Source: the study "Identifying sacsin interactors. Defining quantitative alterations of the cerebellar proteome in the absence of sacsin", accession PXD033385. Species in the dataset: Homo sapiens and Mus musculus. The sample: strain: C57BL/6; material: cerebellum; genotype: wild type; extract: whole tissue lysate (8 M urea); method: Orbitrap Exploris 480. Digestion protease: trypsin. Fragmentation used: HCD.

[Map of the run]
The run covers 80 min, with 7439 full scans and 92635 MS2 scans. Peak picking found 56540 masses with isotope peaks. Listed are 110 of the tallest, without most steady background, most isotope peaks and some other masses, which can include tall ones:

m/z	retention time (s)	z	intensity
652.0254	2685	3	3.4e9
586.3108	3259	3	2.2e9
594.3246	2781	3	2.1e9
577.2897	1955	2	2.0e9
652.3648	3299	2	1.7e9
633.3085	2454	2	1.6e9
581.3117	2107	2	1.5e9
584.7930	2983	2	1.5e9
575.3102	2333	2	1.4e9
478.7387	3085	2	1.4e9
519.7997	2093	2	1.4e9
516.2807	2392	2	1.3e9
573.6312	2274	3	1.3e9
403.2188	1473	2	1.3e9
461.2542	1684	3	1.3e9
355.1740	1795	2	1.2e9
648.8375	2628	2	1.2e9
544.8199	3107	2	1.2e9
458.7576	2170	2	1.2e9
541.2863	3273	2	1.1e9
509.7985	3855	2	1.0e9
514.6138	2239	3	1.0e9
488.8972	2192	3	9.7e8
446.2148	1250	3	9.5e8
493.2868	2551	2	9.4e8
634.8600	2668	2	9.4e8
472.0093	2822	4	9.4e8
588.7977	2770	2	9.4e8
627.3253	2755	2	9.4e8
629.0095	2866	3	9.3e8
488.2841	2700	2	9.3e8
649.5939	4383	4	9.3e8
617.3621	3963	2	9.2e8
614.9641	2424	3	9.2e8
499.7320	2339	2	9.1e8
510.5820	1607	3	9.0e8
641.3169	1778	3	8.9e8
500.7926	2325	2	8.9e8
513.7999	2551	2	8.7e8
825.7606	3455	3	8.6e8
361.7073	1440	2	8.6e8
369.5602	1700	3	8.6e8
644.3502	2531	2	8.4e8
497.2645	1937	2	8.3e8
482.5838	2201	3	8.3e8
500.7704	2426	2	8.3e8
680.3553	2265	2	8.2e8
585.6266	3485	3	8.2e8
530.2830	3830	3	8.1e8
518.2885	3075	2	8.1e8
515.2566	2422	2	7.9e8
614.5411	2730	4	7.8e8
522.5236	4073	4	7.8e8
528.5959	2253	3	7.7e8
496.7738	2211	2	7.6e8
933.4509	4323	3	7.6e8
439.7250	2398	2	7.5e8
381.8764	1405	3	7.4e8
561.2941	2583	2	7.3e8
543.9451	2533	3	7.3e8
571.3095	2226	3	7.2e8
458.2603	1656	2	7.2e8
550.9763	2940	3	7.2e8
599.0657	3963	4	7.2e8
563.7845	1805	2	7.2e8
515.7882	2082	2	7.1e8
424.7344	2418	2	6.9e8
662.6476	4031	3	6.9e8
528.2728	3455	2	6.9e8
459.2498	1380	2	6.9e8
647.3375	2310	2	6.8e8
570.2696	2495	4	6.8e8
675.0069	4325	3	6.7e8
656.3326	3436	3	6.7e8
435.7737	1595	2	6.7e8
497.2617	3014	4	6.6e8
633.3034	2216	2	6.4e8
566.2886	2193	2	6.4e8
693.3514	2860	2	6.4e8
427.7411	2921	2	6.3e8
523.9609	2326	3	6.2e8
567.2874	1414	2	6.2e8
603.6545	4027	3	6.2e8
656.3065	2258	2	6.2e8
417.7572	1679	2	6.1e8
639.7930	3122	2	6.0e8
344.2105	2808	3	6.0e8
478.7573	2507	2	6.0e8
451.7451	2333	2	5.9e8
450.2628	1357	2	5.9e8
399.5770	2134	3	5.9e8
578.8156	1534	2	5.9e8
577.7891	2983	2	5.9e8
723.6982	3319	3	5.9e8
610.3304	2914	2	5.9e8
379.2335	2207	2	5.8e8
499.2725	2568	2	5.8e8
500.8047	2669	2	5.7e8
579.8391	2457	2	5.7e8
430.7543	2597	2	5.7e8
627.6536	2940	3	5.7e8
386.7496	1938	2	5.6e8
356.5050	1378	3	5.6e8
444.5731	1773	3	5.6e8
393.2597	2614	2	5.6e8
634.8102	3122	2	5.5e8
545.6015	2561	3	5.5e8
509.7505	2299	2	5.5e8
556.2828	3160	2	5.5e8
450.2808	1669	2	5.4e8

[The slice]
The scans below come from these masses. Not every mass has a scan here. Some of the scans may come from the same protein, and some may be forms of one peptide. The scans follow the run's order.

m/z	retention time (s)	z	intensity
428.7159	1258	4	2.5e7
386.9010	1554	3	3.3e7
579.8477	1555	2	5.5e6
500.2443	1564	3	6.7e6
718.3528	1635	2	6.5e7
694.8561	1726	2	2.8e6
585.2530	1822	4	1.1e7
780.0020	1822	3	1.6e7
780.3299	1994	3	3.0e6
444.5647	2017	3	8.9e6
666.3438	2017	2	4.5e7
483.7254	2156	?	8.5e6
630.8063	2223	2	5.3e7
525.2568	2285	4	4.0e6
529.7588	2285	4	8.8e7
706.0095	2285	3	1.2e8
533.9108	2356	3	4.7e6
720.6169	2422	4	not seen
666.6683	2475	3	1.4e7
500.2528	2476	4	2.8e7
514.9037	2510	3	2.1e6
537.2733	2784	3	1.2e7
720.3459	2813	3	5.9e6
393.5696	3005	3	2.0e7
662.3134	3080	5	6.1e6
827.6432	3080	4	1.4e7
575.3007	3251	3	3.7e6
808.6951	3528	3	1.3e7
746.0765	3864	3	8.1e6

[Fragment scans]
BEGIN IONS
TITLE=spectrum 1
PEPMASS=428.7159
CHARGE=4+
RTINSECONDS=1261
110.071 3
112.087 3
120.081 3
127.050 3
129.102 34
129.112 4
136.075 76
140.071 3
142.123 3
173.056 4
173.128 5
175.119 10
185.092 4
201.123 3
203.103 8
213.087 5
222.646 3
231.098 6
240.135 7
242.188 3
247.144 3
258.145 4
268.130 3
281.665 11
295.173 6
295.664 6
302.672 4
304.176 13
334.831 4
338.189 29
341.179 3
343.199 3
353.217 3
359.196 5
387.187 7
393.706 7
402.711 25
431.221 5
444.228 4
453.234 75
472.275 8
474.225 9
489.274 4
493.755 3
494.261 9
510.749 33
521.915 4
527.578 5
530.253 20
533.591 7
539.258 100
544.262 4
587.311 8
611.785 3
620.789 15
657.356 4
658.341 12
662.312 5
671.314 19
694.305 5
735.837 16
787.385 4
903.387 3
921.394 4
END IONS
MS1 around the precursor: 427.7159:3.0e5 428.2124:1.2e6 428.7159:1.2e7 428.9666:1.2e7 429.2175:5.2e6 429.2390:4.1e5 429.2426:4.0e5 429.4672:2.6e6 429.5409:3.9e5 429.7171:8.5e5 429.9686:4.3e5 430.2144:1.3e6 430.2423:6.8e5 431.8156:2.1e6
Interpreted peaks: 539.258 y9 2+; 136.075 immonium Y; 453.234 y7 2+; 510.749 y8 2+; 338.189 y5 2+; 402.711 y6 2+; 530.253 y9-H2O 2+; 671.314 y11 2+; 735.837 y12 2+; 620.789 y10 2+; 658.341 y5-NH3; 175.119 y1; 474.225 y3-NH3; 203.103 int(ET-CO); 472.275 b4; 587.311 y4-NH3; 533.591 y13 3+; 240.135 int(KE-H2O); 393.706 y6-H2O 2+; 231.098 int(ET); 213.087 int(ET-H2O); 662.312 y11-H2O 2+; 787.385 y6-NH3; 173.056 int(GD); 302.672 y4 2+; 258.145 int(KE); 129.112 immonium R; 444.228 y7-H2O 2+; 112.087 immonium R-NH3; 242.188 b2; 611.785 y10-H2O 2+; 353.217 b3-H2O
ID: IKETYGDTEAIC(cam)RR
Match confidence: 99%
Protein: Plasma membrane calcium-transporting ATPase 2 (Atp2b2, Q9R0K7)

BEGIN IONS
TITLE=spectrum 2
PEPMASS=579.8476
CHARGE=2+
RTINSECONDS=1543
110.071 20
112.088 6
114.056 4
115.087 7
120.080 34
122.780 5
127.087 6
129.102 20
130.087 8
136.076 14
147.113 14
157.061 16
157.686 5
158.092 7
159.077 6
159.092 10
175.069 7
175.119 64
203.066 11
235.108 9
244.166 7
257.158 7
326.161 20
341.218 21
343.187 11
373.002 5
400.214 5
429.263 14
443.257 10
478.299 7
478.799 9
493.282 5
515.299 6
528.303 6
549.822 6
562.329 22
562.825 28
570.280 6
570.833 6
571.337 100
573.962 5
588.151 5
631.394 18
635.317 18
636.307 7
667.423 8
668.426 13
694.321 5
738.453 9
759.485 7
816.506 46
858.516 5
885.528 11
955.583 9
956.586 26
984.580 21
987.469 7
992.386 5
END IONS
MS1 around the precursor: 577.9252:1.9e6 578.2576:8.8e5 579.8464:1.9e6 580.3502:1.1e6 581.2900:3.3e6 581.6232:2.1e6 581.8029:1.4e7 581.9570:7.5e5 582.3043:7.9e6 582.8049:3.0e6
Interpreted peaks: 571.337 prec-NH3 2+; 175.119 y1; 816.506 y7; 120.080 immonium F; 956.586 a8; 984.580 b8; 326.161 b2-NH3; 631.394 y5; 343.187 b2; 159.092 immonium W; 443.257 b7 2+; 955.583 y8-NH3; 478.299 y8-NH3 2+; 257.158 y2-NH3; 158.092 y1-NH3; 759.485 y6; 528.303 b4; 112.088 immonium R-NH3
ID: WRGKPLFVR
Match confidence: 99%
Protein: Cytochrome b-c1 complex subunit Rieske, mitochondrial (Uqcrfs1, Q9CR68) (or a close relative)

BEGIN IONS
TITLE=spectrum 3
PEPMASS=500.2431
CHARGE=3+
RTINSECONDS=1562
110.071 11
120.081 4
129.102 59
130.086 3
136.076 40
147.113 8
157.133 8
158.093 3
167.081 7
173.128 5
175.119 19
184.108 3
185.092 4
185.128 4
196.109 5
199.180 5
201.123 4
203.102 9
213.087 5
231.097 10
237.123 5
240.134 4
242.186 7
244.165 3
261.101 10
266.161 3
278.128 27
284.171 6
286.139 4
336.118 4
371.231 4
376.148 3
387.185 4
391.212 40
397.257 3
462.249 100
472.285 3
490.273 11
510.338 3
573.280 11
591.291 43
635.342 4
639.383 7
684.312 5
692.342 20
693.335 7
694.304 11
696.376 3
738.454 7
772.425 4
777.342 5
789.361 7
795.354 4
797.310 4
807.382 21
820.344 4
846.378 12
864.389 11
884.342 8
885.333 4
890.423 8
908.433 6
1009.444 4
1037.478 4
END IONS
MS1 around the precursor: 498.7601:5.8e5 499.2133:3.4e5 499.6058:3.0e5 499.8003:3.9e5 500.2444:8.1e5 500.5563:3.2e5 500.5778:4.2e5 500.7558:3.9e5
Compared with scan 1, this peptide measures about 213.13 Da lighter. The peaks in common include that scan's b2 and y1. Shifted by that mass, divided by the ion's charge: that scan's y4 2+ to 196.109 (y3 2+ here).
Interpreted peaks: 462.249 y4; 591.291 y5; 391.212 y3; 136.076 immonium Y; 278.128 y2; 807.382 b7; 692.342 y6; 175.119 y1; 846.378 y8-H2O; 864.389 y8; 573.280 y5-H2O; 261.101 y2-NH3; 231.097 int(ET); 203.102 int(ET-CO); 157.133 int(AI-CO); 890.423 b8-H2O; 242.186 b2; 789.361 y7-H2O; 908.433 b8; 213.087 int(ET-H2O); 684.312 y12-H2O 2+; 196.109 y3 2+; 635.342 b5; 1009.444 y9-H2O; 185.128 int(AI); 371.231 b3; 336.118 int(YGD); 1037.478 b9; 158.093 y1-NH3
ID: IKETYGDTEAICR
Match confidence: 95%
Protein: Plasma membrane calcium-transporting ATPase 2 (Atp2b2, Q9R0K7)

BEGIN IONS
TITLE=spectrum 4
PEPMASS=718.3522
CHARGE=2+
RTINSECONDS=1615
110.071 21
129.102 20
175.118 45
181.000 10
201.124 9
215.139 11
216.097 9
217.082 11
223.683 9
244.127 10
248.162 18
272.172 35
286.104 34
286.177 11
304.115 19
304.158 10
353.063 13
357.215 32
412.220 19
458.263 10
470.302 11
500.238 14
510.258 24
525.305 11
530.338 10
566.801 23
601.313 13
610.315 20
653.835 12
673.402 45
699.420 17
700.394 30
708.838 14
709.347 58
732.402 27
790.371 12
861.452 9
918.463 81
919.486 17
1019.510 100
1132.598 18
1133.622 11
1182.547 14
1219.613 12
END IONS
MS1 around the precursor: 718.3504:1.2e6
Interpreted peaks: 1019.510 y9; 918.463 y8; 709.347 prec-H2O 2+; 286.104 b3-H2O; 732.402 y6; 510.258 y9 2+; 566.801 y10 2+; 610.315 y11 2+; 129.102 y1-H2O; 304.115 b3; 1132.598 y10; 500.238 b5-H2O; 601.313 y11-H2O 2+; 1219.613 y11; 653.835 y12 2+; 215.139 int(LT); 217.082 b2; 530.338 y4; 861.452 y7; 201.124 int(SL)
ID: ESSLTGESDQVRK
Match confidence: 99%
Protein: Plasma membrane calcium-transporting ATPase 2 (Atp2b2, Q9R0K7)

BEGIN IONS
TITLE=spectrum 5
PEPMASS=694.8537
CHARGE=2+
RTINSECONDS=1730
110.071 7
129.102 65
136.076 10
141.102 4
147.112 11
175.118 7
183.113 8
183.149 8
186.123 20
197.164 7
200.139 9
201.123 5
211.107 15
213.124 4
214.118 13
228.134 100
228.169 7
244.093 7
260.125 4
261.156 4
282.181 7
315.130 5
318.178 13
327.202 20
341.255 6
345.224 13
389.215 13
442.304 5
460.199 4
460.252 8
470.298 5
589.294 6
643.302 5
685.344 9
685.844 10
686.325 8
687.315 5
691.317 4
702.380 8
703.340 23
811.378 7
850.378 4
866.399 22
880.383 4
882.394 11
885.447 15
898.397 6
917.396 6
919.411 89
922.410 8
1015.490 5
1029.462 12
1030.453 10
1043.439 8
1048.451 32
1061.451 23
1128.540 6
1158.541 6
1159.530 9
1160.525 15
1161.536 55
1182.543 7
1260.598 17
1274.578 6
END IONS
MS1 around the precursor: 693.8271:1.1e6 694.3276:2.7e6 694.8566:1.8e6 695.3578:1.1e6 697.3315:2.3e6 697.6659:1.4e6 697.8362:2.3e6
Interpreted peaks: 919.411 y8; 1161.536 y10; 1048.451 y9; 1260.598 y11; 345.224 y3; 685.844 prec-H2O 2+; 1030.453 y9-H2O; 460.252 y4; 175.118 y1; 228.169 b2; 341.255 b3; 470.298 b4; 442.304 a4; 691.317 y6
ID: KVIEPMAC(cam)DGLR
Match confidence: 99%
Protein: Plasma membrane calcium-transporting ATPase 2 (Atp2b2, Q9R0K7)

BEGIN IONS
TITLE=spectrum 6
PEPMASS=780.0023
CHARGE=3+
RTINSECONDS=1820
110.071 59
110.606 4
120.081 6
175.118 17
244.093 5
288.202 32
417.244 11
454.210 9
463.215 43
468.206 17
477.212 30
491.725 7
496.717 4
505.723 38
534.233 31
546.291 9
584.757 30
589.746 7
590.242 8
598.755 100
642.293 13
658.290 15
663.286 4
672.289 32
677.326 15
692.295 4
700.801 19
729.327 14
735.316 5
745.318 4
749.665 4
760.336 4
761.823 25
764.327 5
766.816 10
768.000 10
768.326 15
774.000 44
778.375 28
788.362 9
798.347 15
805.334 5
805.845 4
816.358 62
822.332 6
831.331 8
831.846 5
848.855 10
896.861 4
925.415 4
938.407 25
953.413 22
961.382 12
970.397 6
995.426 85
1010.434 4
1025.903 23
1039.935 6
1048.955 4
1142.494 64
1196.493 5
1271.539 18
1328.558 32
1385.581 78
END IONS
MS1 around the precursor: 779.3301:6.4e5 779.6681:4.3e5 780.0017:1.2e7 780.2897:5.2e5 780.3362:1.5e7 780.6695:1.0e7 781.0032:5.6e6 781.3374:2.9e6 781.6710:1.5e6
Interpreted peaks: 598.755 b11 2+; 995.426 y8; 1385.581 y12; 1142.494 y9; 816.358 b7; 110.071 immonium H; 774.000 prec-H2O 3+; 505.723 b9 2+; 672.289 b12 2+; 1328.558 y11; 288.202 y2; 534.233 b10 2+; 477.212 b8 2+; 778.375 y6; 761.823 y13 2+; 938.407 y7; 1025.903 b18 2+; 953.413 b8; 700.801 b13 2+; 1271.539 y10; 175.118 y1; 468.206 b8-H2O 2+; 677.326 y5; 798.347 b7-H2O; 729.327 b6; 642.293 b5; 961.382 b17 2+; 417.244 y3; 848.855 y15 2+; 546.291 y4; 788.362 a7; 831.331 b15 2+; 590.242 b11-NH3 2+; 589.746 b11-H2O 2+; 120.081 immonium F; 822.332 b15-H2O 2+; 970.397 y17 2+; 1039.935 y18-NH3 2+; 805.334 y14 2+; 1196.493 b11; 244.093 int(NE); 896.861 b16 2+; 1010.434 b9; 496.717 b9-H2O 2+; 925.415 a8; 663.286 b12-H2O 2+
ID: NQRNESSHGGEFGC(cam)TMEELR
Match confidence: 99%
Protein: Plasma membrane calcium-transporting ATPase 2 (Atp2b2, Q9R0K7)

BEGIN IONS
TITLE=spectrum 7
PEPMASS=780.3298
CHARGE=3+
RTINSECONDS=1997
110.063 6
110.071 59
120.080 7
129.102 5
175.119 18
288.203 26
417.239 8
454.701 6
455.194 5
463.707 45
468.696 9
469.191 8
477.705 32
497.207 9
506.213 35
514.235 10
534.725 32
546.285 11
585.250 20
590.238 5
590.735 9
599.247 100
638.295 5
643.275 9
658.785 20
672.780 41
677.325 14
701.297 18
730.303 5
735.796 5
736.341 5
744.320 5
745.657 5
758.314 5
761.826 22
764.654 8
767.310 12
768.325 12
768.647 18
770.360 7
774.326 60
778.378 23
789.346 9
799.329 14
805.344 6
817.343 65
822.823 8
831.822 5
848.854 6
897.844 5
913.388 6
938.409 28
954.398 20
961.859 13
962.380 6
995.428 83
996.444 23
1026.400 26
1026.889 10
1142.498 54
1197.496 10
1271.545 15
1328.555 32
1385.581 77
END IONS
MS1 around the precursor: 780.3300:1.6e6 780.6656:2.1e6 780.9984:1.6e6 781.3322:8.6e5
Relative to scan 6, this peptide measures about 0.98 Da heavier. The peaks in common include that scan's y8, y9, y10, y11, y12, y13 2+, y14 2+ and y15 2+. Shifted by that mass, divided by the ion's charge: scan 6's b5 to 643.275, b6 to 730.303, b7 to 817.343, b8 to 954.398, b8 2+ to 477.705.
Interpreted peaks: 599.247 b11 2+; 995.428 y8; 1385.581 y12; 817.343 b7; 774.326 prec-H2O 3+; 110.071 immonium H; 1142.498 y9; 672.780 b12 2+; 506.213 b9 2+; 1328.555 y11; 477.705 b8 2+; 534.725 b10 2+; 938.409 y7; 1026.400 b18 2+; 288.203 y2; 778.378 y6; 761.826 y13 2+; 954.398 b8; 701.297 b13 2+; 175.119 y1; 1271.545 y10; 677.325 y5; 799.329 b7-H2O; 961.859 b17 2+; 546.285 y4; 1197.496 b11; 514.235 b4; 643.275 b5; 590.735 b11-NH3 2+; 468.696 b8-H2O 2+; 789.346 a7; 497.207 b4-NH3; 417.239 y3; 469.191 b8-NH3 2+; 822.823 b15-H2O 2+; 120.080 immonium F; 962.380 y17-NH3 2+; 913.388 y16 2+; 805.344 y14 2+; 848.854 y15 2+; 831.822 b15 2+; 730.303 b6; 590.238 b11-H2O 2+
ID: NQRN(deam)ESSHGGEFGC(cam)TMEELR
Match confidence: 80%
Lower-ranked matches: NQ(deam)RNESSHGGEFGC(cam)TMEELR, probability 10%; N(deam)QRNESSHGGEFGC(cam)TMEELR, probability 10%
Protein: Plasma membrane calcium-transporting ATPase 2 (Atp2b2, Q9R0K7)

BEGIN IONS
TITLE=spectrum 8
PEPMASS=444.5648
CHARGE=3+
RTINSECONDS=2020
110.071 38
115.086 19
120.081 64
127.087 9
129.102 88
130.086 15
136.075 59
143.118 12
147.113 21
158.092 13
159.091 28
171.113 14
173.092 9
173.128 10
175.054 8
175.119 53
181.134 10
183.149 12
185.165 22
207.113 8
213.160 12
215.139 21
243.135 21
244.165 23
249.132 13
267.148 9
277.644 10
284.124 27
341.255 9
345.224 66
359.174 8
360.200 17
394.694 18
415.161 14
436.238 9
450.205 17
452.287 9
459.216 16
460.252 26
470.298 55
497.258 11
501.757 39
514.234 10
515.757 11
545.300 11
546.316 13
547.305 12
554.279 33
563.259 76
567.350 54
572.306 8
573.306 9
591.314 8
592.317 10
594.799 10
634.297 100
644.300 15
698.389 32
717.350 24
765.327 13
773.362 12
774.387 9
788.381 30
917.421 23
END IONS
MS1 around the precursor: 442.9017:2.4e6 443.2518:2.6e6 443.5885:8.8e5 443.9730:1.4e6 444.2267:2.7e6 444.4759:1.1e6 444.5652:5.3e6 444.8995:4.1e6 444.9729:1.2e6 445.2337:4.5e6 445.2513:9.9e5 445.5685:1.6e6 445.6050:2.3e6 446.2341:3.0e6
Against scan 5, this peptide measures about 57.02 Da lighter. The peaks in common include that scan's b3, b4, y1, y3 and y4. Moved by the same mass: that scan's y6 to 634.297.
Interpreted peaks: 634.297 y6; 563.259 y5; 345.224 y3; 470.298 b4; 567.350 b5; 175.119 y1; 698.389 b6; 460.252 y4; 158.092 y1-NH3; 514.234 b10-NH3 2+; 341.255 b3; 452.287 b4-H2O
ID: KVIEPMACDGLR
Match confidence: 99%
Protein: Plasma membrane calcium-transporting ATPase 2 (Atp2b2, Q9R0K7)

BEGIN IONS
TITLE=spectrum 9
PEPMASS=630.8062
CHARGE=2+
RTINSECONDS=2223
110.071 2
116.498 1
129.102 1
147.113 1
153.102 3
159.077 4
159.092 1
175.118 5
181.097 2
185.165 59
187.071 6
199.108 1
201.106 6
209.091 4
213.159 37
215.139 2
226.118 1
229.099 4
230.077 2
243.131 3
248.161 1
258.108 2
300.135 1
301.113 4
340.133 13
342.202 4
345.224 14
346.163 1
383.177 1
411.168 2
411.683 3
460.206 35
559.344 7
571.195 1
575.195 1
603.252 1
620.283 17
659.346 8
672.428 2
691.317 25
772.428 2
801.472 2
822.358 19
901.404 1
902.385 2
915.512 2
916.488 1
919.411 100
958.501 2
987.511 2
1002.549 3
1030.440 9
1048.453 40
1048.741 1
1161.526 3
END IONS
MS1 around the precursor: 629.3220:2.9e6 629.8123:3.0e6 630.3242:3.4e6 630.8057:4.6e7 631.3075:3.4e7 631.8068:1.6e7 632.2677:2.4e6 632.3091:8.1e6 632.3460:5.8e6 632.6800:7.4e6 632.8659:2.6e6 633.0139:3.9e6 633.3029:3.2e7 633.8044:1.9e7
Compared with scan 5, the neutral mass is about 128.10 Da lighter. The peaks in common include that scan's y1, y3, y6, y8 and y9. Moved by the same mass: that scan's b3 to 213.159 (b2 here), b4 to 342.202 (b3 here).
Interpreted peaks: 919.411 y8; 185.165 a2; 1048.453 y9; 213.159 b2; 460.206 y8 2+; 691.317 y6; 822.358 y7; 620.283 y5; 345.224 y3; 1030.440 y9-H2O; 201.106 int(PM-CO); 175.118 y1; 229.099 int(PM); 342.202 b3; 243.131 int(IE); 411.683 y7 2+; 902.385 y8-NH3; 215.139 int(IE-CO); 901.404 y8-H2O; 603.252 y5-NH3; 300.135 int(PMA); 346.163 y6 2+; 575.195 int(PMAC(cam)D)
ID: VIEPMAC(cam)DGLR
Match confidence: 99%
Protein: Plasma membrane calcium-transporting ATPase 2 (Atp2b2, Q9R0K7) (or a close relative)
Likely also present: DAASNEIPTLTK [z=2] - 147.113 y1; 187.071 b2; 248.161 y2; 258.108 b3; 559.344 y5; 672.428 y6; 801.472 y7; 915.512 y8; 1002.549 y9

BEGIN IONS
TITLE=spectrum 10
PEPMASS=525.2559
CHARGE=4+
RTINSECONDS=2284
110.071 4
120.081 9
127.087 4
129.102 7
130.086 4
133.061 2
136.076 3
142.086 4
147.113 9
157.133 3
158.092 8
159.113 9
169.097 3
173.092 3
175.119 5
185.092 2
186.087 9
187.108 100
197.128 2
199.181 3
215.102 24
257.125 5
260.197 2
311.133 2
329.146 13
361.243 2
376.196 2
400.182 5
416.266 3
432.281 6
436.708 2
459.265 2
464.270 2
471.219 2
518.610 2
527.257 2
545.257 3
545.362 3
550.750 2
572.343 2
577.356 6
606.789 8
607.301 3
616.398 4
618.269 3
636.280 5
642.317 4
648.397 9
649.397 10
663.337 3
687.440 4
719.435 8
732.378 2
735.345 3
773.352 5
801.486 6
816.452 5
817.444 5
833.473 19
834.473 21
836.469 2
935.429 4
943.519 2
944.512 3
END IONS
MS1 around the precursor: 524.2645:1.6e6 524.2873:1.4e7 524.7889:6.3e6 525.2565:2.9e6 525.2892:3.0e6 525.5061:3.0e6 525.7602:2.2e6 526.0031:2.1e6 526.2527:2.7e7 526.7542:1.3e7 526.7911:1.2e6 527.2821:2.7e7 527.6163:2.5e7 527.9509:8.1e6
Interpreted peaks: 187.108 b2; 159.113 a2; 158.092 y1-NH3; 606.789 y12 2+; 636.280 y6; 773.352 b7; 175.119 y1; 110.071 immonium H; 642.317 b6; 545.257 b5; 618.269 y6-H2O; 169.097 b2-H2O; 663.337 y13 2+; 735.345 y7; 436.708 y8 2+; 376.196 y4
ID: SVDKDPMLLSGT(-h2o)HVMEGSGR
Match confidence: 60%
Lower-ranked matches: SVDKDPMLLS(-h2o)GTHVMEGSGR, probability 30%
Protein: Plasma membrane calcium-transporting ATPase 2 (Atp2b2, Q9R0K7)

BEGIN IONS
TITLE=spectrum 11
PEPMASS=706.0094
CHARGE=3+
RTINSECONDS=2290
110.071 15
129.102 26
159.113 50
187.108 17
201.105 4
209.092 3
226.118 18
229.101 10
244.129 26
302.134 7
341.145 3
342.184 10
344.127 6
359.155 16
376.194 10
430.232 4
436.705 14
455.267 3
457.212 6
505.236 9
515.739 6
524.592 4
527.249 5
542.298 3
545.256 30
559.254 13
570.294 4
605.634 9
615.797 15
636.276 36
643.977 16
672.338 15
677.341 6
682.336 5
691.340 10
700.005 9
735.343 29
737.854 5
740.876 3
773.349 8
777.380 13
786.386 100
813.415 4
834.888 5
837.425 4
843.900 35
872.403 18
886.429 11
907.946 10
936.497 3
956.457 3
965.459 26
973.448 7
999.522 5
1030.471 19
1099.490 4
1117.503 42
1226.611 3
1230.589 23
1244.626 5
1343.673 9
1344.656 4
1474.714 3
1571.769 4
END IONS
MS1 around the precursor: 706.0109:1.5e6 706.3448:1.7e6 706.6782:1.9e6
Interpreted peaks: 786.386 y15 2+; 159.113 a2; 1117.503 y11; 636.276 y6; 843.900 y16 2+; 545.256 b5; 735.343 y7; 965.459 y18 2+; 244.129 int(DK); 1230.589 y12; 1030.471 y10; 872.403 y8; 187.108 b2; 643.977 y18 3+; 359.155 int(DKD); 110.071 immonium H; 672.338 y13 2+; 615.797 y12 2+; 436.705 y8 2+; 559.254 y11 2+; 777.380 y15-H2O 2+; 886.429 b8; 342.184 int(PML); 229.101 int(PM); 376.194 y4; 907.946 y17 2+; 691.340 b13 2+; 605.634 y17 3+; 700.005 prec-H2O 3+; 505.236 y5; 1343.673 y13; 773.349 b7; 973.448 y9; 302.134 b3; 344.127 int(DPM); 457.212 int(DPML); 515.739 y10 2+; 527.249 b5-H2O; 834.888 y16-H2O 2+; 682.336 b13-H2O 2+; 737.854 y14 2+; 1244.626 b12; 999.522 b9; 1571.769 y15; 430.232 b4; 201.105 int(PM-CO); 1099.490 y11-H2O; 1226.611 b12-H2O; 455.267 int(PMLL); 740.876 b14 2+; 956.457 y18-H2O 2+; 542.298 int(PMLLS); 1474.714 y14
ID: SVDKDPMLLSGTHVMEGSGR
Match confidence: 99%
Protein: Plasma membrane calcium-transporting ATPase 2 (Atp2b2, Q9R0K7)

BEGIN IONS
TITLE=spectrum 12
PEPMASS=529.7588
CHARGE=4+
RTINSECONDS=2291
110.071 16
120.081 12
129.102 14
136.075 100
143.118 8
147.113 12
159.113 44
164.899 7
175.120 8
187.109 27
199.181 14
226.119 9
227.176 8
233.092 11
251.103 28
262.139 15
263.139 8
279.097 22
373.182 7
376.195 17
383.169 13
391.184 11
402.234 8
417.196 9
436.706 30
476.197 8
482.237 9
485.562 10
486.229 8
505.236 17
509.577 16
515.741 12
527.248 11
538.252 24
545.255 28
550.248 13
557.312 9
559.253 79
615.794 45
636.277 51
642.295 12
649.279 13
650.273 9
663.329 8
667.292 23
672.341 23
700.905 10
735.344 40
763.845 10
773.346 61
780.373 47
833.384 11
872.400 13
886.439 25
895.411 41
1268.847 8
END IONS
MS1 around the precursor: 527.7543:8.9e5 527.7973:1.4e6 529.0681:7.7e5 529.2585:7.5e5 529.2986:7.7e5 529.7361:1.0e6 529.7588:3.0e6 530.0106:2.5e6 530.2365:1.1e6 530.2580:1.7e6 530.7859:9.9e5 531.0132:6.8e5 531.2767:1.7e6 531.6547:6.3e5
Same neutral mass as scan 11, at another charge and at about the same time. Recurring here: that scan's y6, y7, y8, y8 2+, y10 2+, y11 2+, y12 2+ and y13 2+.
Interpreted peaks: 559.253 y11 2+; 773.346 b7; 636.277 y6; 615.794 y12 2+; 159.113 a2; 735.344 y7; 436.706 y8 2+; 545.255 b5; 187.109 b2; 886.439 b8; 672.341 y13 2+; 376.195 y4; 505.236 y5; 110.071 immonium H; 199.181 int(LL-CO); 550.248 y11-H2O 2+; 383.169 int(SGTH); 872.400 y8; 515.741 y10 2+; 527.248 b5-H2O; 663.329 y13-H2O 2+; 227.176 int(LL); 175.120 y1
ID: SVDKDPMLLSGTHVMEGSGR
Match confidence: 99%
Protein: Plasma membrane calcium-transporting ATPase 2 (Atp2b2, Q9R0K7)
Likely also present: YDIEFEDK [z=2] - 147.113 y1; 262.139 y2; 279.097 b2; 391.184 y3; 538.252 y4; 667.292 y5; 780.373 y6

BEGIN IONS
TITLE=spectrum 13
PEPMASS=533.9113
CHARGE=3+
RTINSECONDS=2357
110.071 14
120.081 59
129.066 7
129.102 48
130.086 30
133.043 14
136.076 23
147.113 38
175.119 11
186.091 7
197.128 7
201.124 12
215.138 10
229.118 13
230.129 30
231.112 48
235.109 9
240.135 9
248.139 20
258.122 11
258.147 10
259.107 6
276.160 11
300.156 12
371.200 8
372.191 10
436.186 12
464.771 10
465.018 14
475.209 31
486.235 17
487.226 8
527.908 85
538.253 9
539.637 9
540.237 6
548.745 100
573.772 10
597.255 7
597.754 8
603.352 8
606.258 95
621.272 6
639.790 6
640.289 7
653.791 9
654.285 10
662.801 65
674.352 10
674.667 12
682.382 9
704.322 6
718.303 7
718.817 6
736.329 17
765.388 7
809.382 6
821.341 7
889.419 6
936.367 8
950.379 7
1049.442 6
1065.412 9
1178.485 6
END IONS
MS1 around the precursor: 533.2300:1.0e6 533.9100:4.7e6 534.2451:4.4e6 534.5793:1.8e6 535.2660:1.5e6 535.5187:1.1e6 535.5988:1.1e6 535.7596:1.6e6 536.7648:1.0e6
Interpreted peaks: 548.745 y9 2+; 606.258 y10 2+; 527.908 prec-H2O 3+; 662.801 b11 2+; 120.081 immonium F; 129.102 y1-H2O; 147.113 y1; 475.209 y8 2+; 130.086 y1-NH3; 248.139 a2; 486.235 b4-H2O; 736.329 y12 2+; 133.043 immonium C(cam); 229.118 int(LD); 436.186 y3; 201.124 int(LD-CO); 258.122 b2-H2O; 276.160 y2; 573.772 b10-H2O 2+; 258.147 y2-H2O; 372.191 b3-NH3; 654.285 b11-NH3 2+; 653.791 b11-H2O 2+; 538.253 b9-H2O 2+; 487.226 b4-NH3; 597.754 y10-NH3 2+; 597.255 y10-H2O 2+; 718.303 b12-H2O 2+; 621.272 y5; 259.107 b2-NH3; 540.237 y9-NH3 2+
ID: QFLDFGRDNAC(cam)EK
Match confidence: 99%
Protein: [Pyruvate dehydrogenase (acetyl-transferring)] kinase isozyme 3, mitochondrial (Pdk3, Q922H2)

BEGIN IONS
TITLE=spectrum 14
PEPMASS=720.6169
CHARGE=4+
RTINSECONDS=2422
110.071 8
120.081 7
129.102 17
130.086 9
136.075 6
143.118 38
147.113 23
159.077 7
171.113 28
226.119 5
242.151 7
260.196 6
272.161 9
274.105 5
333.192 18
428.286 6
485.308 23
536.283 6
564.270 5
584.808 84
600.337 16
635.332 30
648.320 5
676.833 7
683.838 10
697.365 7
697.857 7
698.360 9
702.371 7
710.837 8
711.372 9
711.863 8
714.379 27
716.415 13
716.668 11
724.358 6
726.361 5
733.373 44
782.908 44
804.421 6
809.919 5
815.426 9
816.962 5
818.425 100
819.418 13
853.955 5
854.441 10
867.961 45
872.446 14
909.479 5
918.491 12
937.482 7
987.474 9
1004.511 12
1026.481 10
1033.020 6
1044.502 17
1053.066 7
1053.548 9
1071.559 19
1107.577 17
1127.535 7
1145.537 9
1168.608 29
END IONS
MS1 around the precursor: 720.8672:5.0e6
Interpreted peaks: 818.425 b15 2+; 867.961 b16 2+; 782.908 b14 2+; 733.373 b13 2+; 143.118 a2; 171.113 b2; 714.379 y7; 485.308 y5; 147.113 y1; 1044.502 y11; 129.102 y1-H2O; 600.337 y6; 872.446 y9; 918.491 b17 2+; 1004.511 b19 2+; 854.441 y9-H2O; 683.838 b12 2+; 1026.481 y11-H2O; 130.086 y1-NH3; 987.474 y10; 272.161 int(AVT); 1145.537 y12; 815.426 y8; 110.071 immonium H; 159.077 int(TG); 1127.535 y12-H2O; 1033.020 b20 2+; 428.286 y4; 260.196 y2; 724.358 b7; 564.270 y12-H2O 2+; 226.119 int(GPA); 274.105 int(TGD); 909.479 b17-H2O 2+; 809.919 b15-NH3 2+
ID: GIIDSTHTEQRQVVAVTGDGTNDGPALK
Match confidence: 99%
Protein: Plasma membrane calcium-transporting ATPase 2 (Atp2b2, Q9R0K7)

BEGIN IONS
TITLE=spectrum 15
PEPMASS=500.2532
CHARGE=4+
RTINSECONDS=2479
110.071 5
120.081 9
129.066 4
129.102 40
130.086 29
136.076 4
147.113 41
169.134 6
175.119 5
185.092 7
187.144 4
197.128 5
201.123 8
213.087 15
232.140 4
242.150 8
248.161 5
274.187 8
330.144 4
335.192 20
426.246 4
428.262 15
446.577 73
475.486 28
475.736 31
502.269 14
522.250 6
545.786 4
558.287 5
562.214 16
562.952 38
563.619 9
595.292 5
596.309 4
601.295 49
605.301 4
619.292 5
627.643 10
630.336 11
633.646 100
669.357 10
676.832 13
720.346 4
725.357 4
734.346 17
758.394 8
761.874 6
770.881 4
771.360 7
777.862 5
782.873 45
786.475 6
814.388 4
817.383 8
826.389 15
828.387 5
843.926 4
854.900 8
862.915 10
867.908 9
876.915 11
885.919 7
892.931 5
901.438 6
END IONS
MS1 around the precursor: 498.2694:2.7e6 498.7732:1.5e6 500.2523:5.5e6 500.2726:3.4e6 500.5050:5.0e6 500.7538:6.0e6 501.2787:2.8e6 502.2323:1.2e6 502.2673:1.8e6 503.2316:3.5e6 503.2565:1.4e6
Interpreted peaks: 633.646 y16 3+; 446.577 y11 3+; 601.295 y15 3+; 147.113 y1; 129.102 y1-H2O; 562.952 y14 3+; 475.736 y16 4+ isotope; 130.086 y1-NH3; 475.486 y16 4+; 335.192 y3; 562.214 int(PDFSD); 213.087 int(PD); 669.357 y11 2+; 120.081 immonium F; 185.092 int(PD-CO); 901.438 y15 2+; 169.134 a2; 761.874 y13-NH3 2+; 197.128 b2; 248.161 y2; 595.292 b10-H2O 2+; 892.931 y15-NH3 2+; 136.076 immonium Y; 843.926 y14 2+
ID: VPDFSDYRRAEVLDSTK
Match confidence: 90%
Protein: Cytochrome b-c1 complex subunit Rieske, mitochondrial (Uqcrfs1, Q9CR68)

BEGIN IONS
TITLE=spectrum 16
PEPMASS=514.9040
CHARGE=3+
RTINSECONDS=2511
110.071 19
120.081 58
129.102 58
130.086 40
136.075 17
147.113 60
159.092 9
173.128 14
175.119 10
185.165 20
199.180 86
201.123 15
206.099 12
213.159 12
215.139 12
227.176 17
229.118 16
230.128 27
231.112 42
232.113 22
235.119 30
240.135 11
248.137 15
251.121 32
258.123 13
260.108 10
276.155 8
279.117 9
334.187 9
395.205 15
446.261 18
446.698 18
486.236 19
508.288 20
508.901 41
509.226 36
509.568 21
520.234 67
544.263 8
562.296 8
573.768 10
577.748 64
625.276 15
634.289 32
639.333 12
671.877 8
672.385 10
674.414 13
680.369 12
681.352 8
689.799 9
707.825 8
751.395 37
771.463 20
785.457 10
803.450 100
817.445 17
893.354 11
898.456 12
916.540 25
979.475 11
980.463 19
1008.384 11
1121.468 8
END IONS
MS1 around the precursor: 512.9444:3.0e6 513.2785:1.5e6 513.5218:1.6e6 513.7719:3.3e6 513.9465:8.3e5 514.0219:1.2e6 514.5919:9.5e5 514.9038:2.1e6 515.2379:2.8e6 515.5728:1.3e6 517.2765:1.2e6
Relative to scan 13, this peptide measures about 57.02 Da lighter. Recurring here: that scan's y1 and y2. Moved by the same mass, divided by the ion's charge: that scan's y8 2+ to 446.698, y9 2+ to 520.234, y10 2+ to 577.748, y12 2+ to 707.825.
Interpreted peaks: 520.234 y9 2+; 577.748 y10 2+; 147.113 y1; 129.102 y1-H2O; 120.081 immonium F; 508.901 prec-H2O 3+; 130.086 y1-NH3; 509.226 prec-NH3 3+; 486.236 b4-H2O; 446.698 y8 2+; 248.137 a2; 625.276 b11-H2O 2+; 258.123 b2-H2O; 979.475 b8; 573.768 b10-H2O 2+; 689.799 b12-H2O 2+; 276.155 y2; 707.825 y12 2+
ID: QFLDFGRDNACEK
Match confidence: 99%
Protein: [Pyruvate dehydrogenase (acetyl-transferring)] kinase isozyme 3, mitochondrial (Pdk3, Q922H2)

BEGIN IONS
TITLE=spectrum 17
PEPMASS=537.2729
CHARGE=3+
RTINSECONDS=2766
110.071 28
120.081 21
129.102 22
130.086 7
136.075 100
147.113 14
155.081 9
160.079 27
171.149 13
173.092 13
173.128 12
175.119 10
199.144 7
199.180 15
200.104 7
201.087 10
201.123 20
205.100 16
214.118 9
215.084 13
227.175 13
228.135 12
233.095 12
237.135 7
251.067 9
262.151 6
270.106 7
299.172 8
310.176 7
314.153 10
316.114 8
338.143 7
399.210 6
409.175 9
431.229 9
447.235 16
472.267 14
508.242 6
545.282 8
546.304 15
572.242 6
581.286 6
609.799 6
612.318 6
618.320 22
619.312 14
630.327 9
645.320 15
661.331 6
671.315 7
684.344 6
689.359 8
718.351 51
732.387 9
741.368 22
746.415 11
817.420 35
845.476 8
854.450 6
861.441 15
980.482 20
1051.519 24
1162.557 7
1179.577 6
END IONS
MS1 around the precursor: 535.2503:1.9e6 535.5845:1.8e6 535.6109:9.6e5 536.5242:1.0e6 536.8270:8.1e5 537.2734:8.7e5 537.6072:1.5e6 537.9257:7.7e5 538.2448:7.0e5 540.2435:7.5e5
Interpreted peaks: 136.075 immonium Y; 718.351 y6; 817.420 y7; 110.071 immonium H; 1051.519 y9; 129.102 y1-H2O; 201.123 int(TV); 980.482 y8; 205.100 a2; 447.235 y3; 546.304 y4; 147.113 y1; 171.149 int(VV-CO); 215.084 b2-H2O; 228.135 int(VQ); 233.095 b2; 173.128 int(TV-CO); 314.153 b3-H2O; 630.327 b6; 431.229 b4; 299.172 int(VQA); 689.359 y12 2+; 1162.557 y10-NH3; 199.144 int(VV); 130.086 y1-NH3; 310.176 y2; 237.135 int(VH); 200.104 int(QA); 612.318 b6-H2O; 1179.577 y10; 661.331 y5; 581.286 y10-H2O 2+
ID: MTVVQAYVGDVHYK
Match confidence: 99%
Protein: Plasma membrane calcium-transporting ATPase 2 (Atp2b2, Q9R0K7)
Likely also present: ARPFPDGLAEDIDKGEVSAR [z=4] - 175.119 y1; 472.267 b4; 618.320 y6; 684.344 b6; 741.368 b7; 746.415 y7; 854.450 b8; 861.441 y8

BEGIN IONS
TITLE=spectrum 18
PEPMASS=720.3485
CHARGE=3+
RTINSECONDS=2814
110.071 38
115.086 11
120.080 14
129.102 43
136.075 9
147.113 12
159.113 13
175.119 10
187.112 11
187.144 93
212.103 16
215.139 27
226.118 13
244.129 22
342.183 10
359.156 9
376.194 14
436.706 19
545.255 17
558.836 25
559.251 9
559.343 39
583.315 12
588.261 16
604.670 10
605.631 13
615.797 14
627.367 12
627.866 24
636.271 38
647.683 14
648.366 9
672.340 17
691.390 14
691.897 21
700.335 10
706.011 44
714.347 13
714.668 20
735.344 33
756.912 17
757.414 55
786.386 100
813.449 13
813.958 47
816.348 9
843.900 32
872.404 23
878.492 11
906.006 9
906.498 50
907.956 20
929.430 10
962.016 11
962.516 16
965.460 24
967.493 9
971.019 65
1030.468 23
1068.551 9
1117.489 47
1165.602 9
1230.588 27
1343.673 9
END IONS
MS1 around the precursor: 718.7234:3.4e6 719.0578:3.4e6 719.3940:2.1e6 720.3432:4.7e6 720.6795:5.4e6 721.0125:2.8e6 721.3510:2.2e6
Relative to scan 11, this peptide measures about 43.02 Da heavier. Shared peaks include that scan's y12 2+, y13, y13 2+, y15 2+, y16 2+, y17 2+, y17 3+ and y18 2+. Shifted by that mass: scan 11's b5 to 588.261, b7 to 816.348, b8 to 929.430.
Interpreted peaks: 786.386 y15 2+; 110.071 immonium H; 636.271 y6; 735.344 y7; 843.900 y16 2+; 1230.588 y12; 965.460 y18 2+; 872.404 y8; 1030.468 y10; 714.668 prec-NH3 3+; 907.956 y17 2+; 436.706 y8 2+; 672.340 y13 2+; 212.103 b2-H2O; 588.261 b5; 376.194 y4; 615.797 y12 2+; 714.347 prec-H2O 3+; 605.631 y17 3+; 175.119 y1; 929.430 b8; 342.183 int(PML); 1343.673 y13; 359.156 int(DKD); 559.251 y11 2+; 816.348 b7
ID: (carb)-SVDKDPMLLSGTHVMEGSGR
Match confidence: 85%
Lower-ranked matches: another sequence or form, probability 15%
Protein: Plasma membrane calcium-transporting ATPase 2 (Atp2b2, Q9R0K7)

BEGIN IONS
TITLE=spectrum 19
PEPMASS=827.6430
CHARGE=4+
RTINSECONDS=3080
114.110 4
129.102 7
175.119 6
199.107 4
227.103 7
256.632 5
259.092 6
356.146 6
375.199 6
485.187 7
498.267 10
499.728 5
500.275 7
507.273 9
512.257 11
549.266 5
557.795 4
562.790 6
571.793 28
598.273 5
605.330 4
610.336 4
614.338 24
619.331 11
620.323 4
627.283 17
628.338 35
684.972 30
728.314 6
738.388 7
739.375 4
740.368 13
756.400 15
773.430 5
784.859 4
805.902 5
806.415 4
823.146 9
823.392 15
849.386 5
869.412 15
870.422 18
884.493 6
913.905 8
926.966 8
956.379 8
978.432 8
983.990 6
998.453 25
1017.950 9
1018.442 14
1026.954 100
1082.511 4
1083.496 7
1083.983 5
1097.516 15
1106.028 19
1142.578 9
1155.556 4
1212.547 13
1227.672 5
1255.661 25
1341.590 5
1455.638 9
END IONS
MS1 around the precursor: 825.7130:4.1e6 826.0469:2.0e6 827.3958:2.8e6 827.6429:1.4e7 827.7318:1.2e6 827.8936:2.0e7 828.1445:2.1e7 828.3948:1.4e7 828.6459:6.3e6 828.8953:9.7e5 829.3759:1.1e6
Interpreted peaks: 1026.954 y17 2+; 628.338 b6; 684.972 y17 3+; 571.793 b10 2+; 998.453 y8; 1255.661 b11; 1106.028 b19 2+; 870.422 b15 2+; 627.283 y5; 1097.516 y9; 869.412 y7; 756.400 b7; 823.392 prec-NH3 4+; 1018.442 y17-NH3 2+; 740.368 y6; 1212.547 y10; 619.331 b11-H2O 2+; 512.257 y4; 498.267 b9-H2O 2+; 1017.950 y17-H2O 2+; 507.273 b9 2+; 823.146 prec-H2O 4+; 1142.578 b10; 1455.638 y12; 913.905 y15 2+; 978.432 y16 2+; 926.966 b16 2+; 1083.496 y18 2+; 485.187 int(PEEE); 738.388 b7-H2O; 227.103 int(PE); 983.990 b17 2+; 356.146 int(PEE); 884.493 b8; 728.314 y12 2+; 175.119 y1; 562.790 b10-H2O 2+; 259.092 int(EE); 375.199 y3; 1341.590 y11; 1227.672 a11; 805.902 b14 2+; 598.273 int(PEEEL); 849.386 y14 2+; 256.632 y4 2+; 549.266 y9 2+; 499.728 y8 2+; 610.336 b6-H2O; 1155.556 b20 2+; 739.375 b7-NH3; 784.859 y13 2+; 199.107 int(PE-CO)
ID: EAGRLTQKEEIPEEELNEDVEEIDHAER
Match confidence: 99%
Protein: Plasma membrane calcium-transporting ATPase 2 (Atp2b2, Q9R0K7)

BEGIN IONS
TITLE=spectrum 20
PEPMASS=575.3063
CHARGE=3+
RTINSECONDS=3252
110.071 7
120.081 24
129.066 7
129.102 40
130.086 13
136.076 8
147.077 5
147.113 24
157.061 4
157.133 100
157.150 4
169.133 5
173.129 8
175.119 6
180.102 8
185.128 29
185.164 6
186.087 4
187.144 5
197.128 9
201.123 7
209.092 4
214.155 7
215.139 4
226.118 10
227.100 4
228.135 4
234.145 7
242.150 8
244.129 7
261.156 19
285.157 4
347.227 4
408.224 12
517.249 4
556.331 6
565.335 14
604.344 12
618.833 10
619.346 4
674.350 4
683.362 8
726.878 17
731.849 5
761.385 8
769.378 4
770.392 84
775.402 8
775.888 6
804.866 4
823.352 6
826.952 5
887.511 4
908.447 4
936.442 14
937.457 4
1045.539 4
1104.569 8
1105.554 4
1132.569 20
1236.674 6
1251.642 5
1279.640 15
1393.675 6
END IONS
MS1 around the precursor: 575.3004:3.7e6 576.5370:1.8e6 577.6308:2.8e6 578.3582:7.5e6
Interpreted peaks: 157.133 a2; 770.392 y13 2+; 129.102 y1-H2O; 185.128 b2; 120.081 immonium F; 147.113 y1; 261.156 y2; 726.878 y12 2+; 130.086 y1-NH3; 408.224 y3; 604.344 y5; 197.128 int(PV); 683.362 y11 2+; 761.385 y13-H2O 2+; 173.129 int(LS-CO); 244.129 y2-NH3; 201.123 int(LS); 1236.674 y10; 169.133 int(PV-CO); 674.350 y11-H2O 2+
ID: ALSSESFERLPVFNK
Match confidence: 99%
Protein: [Pyruvate dehydrogenase (acetyl-transferring)] kinase isozyme 3, mitochondrial (Pdk3, Q922H2)

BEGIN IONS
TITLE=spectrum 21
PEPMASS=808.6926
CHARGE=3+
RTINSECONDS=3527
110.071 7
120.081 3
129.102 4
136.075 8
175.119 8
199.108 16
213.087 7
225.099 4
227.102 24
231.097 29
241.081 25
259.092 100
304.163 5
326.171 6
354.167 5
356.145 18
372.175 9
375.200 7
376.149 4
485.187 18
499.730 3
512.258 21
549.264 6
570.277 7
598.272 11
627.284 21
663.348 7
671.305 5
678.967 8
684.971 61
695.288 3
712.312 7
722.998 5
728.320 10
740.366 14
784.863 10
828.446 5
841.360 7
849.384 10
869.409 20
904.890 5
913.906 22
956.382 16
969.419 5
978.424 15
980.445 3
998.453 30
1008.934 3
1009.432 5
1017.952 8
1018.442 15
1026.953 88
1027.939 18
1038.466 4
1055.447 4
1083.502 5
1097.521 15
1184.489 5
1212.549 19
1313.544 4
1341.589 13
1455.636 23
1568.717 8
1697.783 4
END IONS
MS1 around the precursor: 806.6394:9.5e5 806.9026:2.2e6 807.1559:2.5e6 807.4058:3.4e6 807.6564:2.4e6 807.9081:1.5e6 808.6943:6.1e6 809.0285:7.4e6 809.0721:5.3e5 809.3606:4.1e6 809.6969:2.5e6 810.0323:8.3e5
Against scan 19, this peptide measures about 883.49 Da lighter. Shared peaks include scan 19's y12, y12 2+, y13 2+, y14 2+, y15 2+, y16 2+, y17 2+ and y17 3+. Moved by the same mass: scan 19's b10 to 259.092 (b2 here), b11 to 372.175 (b3 here).
Interpreted peaks: 259.092 b2; 1026.953 y17 2+; 684.971 y17 3+; 998.453 y8; 231.097 a2; 241.081 b2-H2O; 227.102 int(PE); 1455.636 y12; 913.906 y15 2+; 627.284 y5; 512.258 y4; 869.409 y7; 356.145 int(PEE); 485.187 int(PEEE); 199.108 int(PE-CO); 1097.521 y9; 978.424 y16 2+; 1018.442 y17-NH3 2+; 740.366 y6; 1341.589 y11; 598.272 b5; 784.863 y13 2+; 849.384 y14 2+; 728.320 y12 2+; 372.175 b3; 1017.952 y17-H2O 2+; 175.119 y1; 1568.717 y13; 110.071 immonium H; 712.312 int(PEEELN); 375.200 y3; 570.277 a5; 549.264 y9 2+; 969.419 y16-H2O 2+; 671.305 y11 2+; 304.163 y2; 354.167 b3-H2O; 980.445 y8-H2O; 499.730 y8 2+
ID: EEIPEEELNEDVEEIDHAER
Match confidence: 99%
Protein: Plasma membrane calcium-transporting ATPase 2 (Atp2b2, Q9R0K7)

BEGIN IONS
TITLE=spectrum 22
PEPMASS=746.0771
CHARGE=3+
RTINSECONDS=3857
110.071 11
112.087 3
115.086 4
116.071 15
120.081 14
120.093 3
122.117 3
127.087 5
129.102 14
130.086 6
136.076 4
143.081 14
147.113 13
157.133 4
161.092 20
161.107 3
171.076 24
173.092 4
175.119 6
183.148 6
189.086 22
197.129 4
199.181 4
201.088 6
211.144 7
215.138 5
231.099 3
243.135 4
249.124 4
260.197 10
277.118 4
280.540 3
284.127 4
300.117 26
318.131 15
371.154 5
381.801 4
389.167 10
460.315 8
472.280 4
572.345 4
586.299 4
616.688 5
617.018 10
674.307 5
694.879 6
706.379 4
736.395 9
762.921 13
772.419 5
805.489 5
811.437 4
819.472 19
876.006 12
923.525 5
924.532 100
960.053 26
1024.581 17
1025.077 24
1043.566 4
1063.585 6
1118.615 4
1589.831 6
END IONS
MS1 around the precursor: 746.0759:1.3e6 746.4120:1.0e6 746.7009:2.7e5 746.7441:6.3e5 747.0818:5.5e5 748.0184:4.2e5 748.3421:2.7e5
Interpreted peaks: 924.532 y17 2+; 960.053 y18 2+; 300.117 b3-H2O; 171.076 b2-H2O; 1025.077 y19 2+ isotope; 189.086 b2; 161.092 a2; 819.472 y15 2+; 1024.581 y19 2+; 318.131 b3; 129.102 y1-H2O; 147.113 y1; 762.921 y14 2+; 876.006 y16 2+; 260.197 y2; 389.167 b4; 460.315 y4; 211.144 int(PL); 183.148 int(PL-CO); 130.086 y1-NH3; 201.088 int(EA); 371.154 b4-H2O; 706.379 y13 2+; 1043.566 y10; 1118.615 prec 2+; 173.092 int(EA-CO); 231.099 int(TE); 112.087 immonium R-NH3
ID: STEAPLIIRPDSGNPLDTVLK
Match confidence: 99%
Protein: Nicotinamide phosphoribosyltransferase (Nampt, Q99KQ4)

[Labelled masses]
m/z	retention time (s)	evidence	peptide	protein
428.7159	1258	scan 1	IKETYGDTEAIC(cam)RR	Atp2b2
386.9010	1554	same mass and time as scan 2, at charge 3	WRGKPLFVR	Uqcrfs1 (or a close relative)
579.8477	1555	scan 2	WRGKPLFVR	Uqcrfs1 (or a close relative)
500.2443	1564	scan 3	IKETYGDTEAICR	Atp2b2
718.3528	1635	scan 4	ESSLTGESDQVRK	Atp2b2
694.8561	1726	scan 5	KVIEPMAC(cam)DGLR	Atp2b2
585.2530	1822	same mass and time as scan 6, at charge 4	NQRNESSHGGEFGC(cam)TMEELR	Atp2b2
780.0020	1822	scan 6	NQRNESSHGGEFGC(cam)TMEELR	Atp2b2
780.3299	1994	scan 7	NQRN(deam)ESSHGGEFGC(cam)TMEELR (site uncertain)	Atp2b2
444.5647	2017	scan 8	KVIEPMACDGLR	Atp2b2
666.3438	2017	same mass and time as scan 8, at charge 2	KVIEPMACDGLR	Atp2b2
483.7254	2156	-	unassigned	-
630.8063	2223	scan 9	VIEPMAC(cam)DGLR	Atp2b2 (or a close relative)
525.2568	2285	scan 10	SVDKDPMLLSGT(-h2o)HVMEGSGR (site uncertain)	Atp2b2
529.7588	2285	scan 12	SVDKDPMLLSGTHVMEGSGR	Atp2b2
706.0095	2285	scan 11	SVDKDPMLLSGTHVMEGSGR	Atp2b2
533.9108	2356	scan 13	QFLDFGRDNAC(cam)EK	Pdk3
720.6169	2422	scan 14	GIIDSTHTEQRQVVAVTGDGTNDGPALK	Atp2b2
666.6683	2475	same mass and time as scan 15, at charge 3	VPDFSDYRRAEVLDSTK	Uqcrfs1
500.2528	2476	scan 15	VPDFSDYRRAEVLDSTK	Uqcrfs1
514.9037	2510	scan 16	QFLDFGRDNACEK	Pdk3
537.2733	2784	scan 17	MTVVQAYVGDVHYK	Atp2b2
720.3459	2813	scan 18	(carb)-SVDKDPMLLSGTHVMEGSGR	Atp2b2
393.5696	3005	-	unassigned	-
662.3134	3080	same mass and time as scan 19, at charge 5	EAGRLTQKEEIPEEELNEDVEEIDHAER	Atp2b2
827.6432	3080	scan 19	EAGRLTQKEEIPEEELNEDVEEIDHAER	Atp2b2
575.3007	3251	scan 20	ALSSESFERLPVFNK	Pdk3
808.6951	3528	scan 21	EEIPEEELNEDVEEIDHAER	Atp2b2
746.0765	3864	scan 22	STEAPLIIRPDSGNPLDTVLK	Nampt

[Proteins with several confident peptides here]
- Scans 1, 3, 4, 5, 6, 7, 8, 9, 10, 11, 12, 14, 17, 18, 19 and 21: 11 peptides of Plasma membrane calcium-transporting ATPase 2 (Atp2b2, Q9R0K7). These scans cover residues 13-32, 46-59, 238-270, 464-477, 614-625, 757-784 and 1049-1076 of its 1198 residues. 1 of the peptides could also come from a close relative.
- Scans 2 and 15: 2 peptides of Cytochrome b-c1 complex subunit Rieske, mitochondrial (Uqcrfs1, Q9CR68). These scans cover residues 85-101 and 169-177 of its 274 residues. 1 of the peptides could also come from a close relative.
- Scans 13, 16 and 20: 2 peptides of [Pyruvate dehydrogenase (acetyl-transferring)] kinase isozyme 3, mitochondrial (Pdk3, Q922H2). These scans cover residues 31-43 and 360-374 of its 415 residues.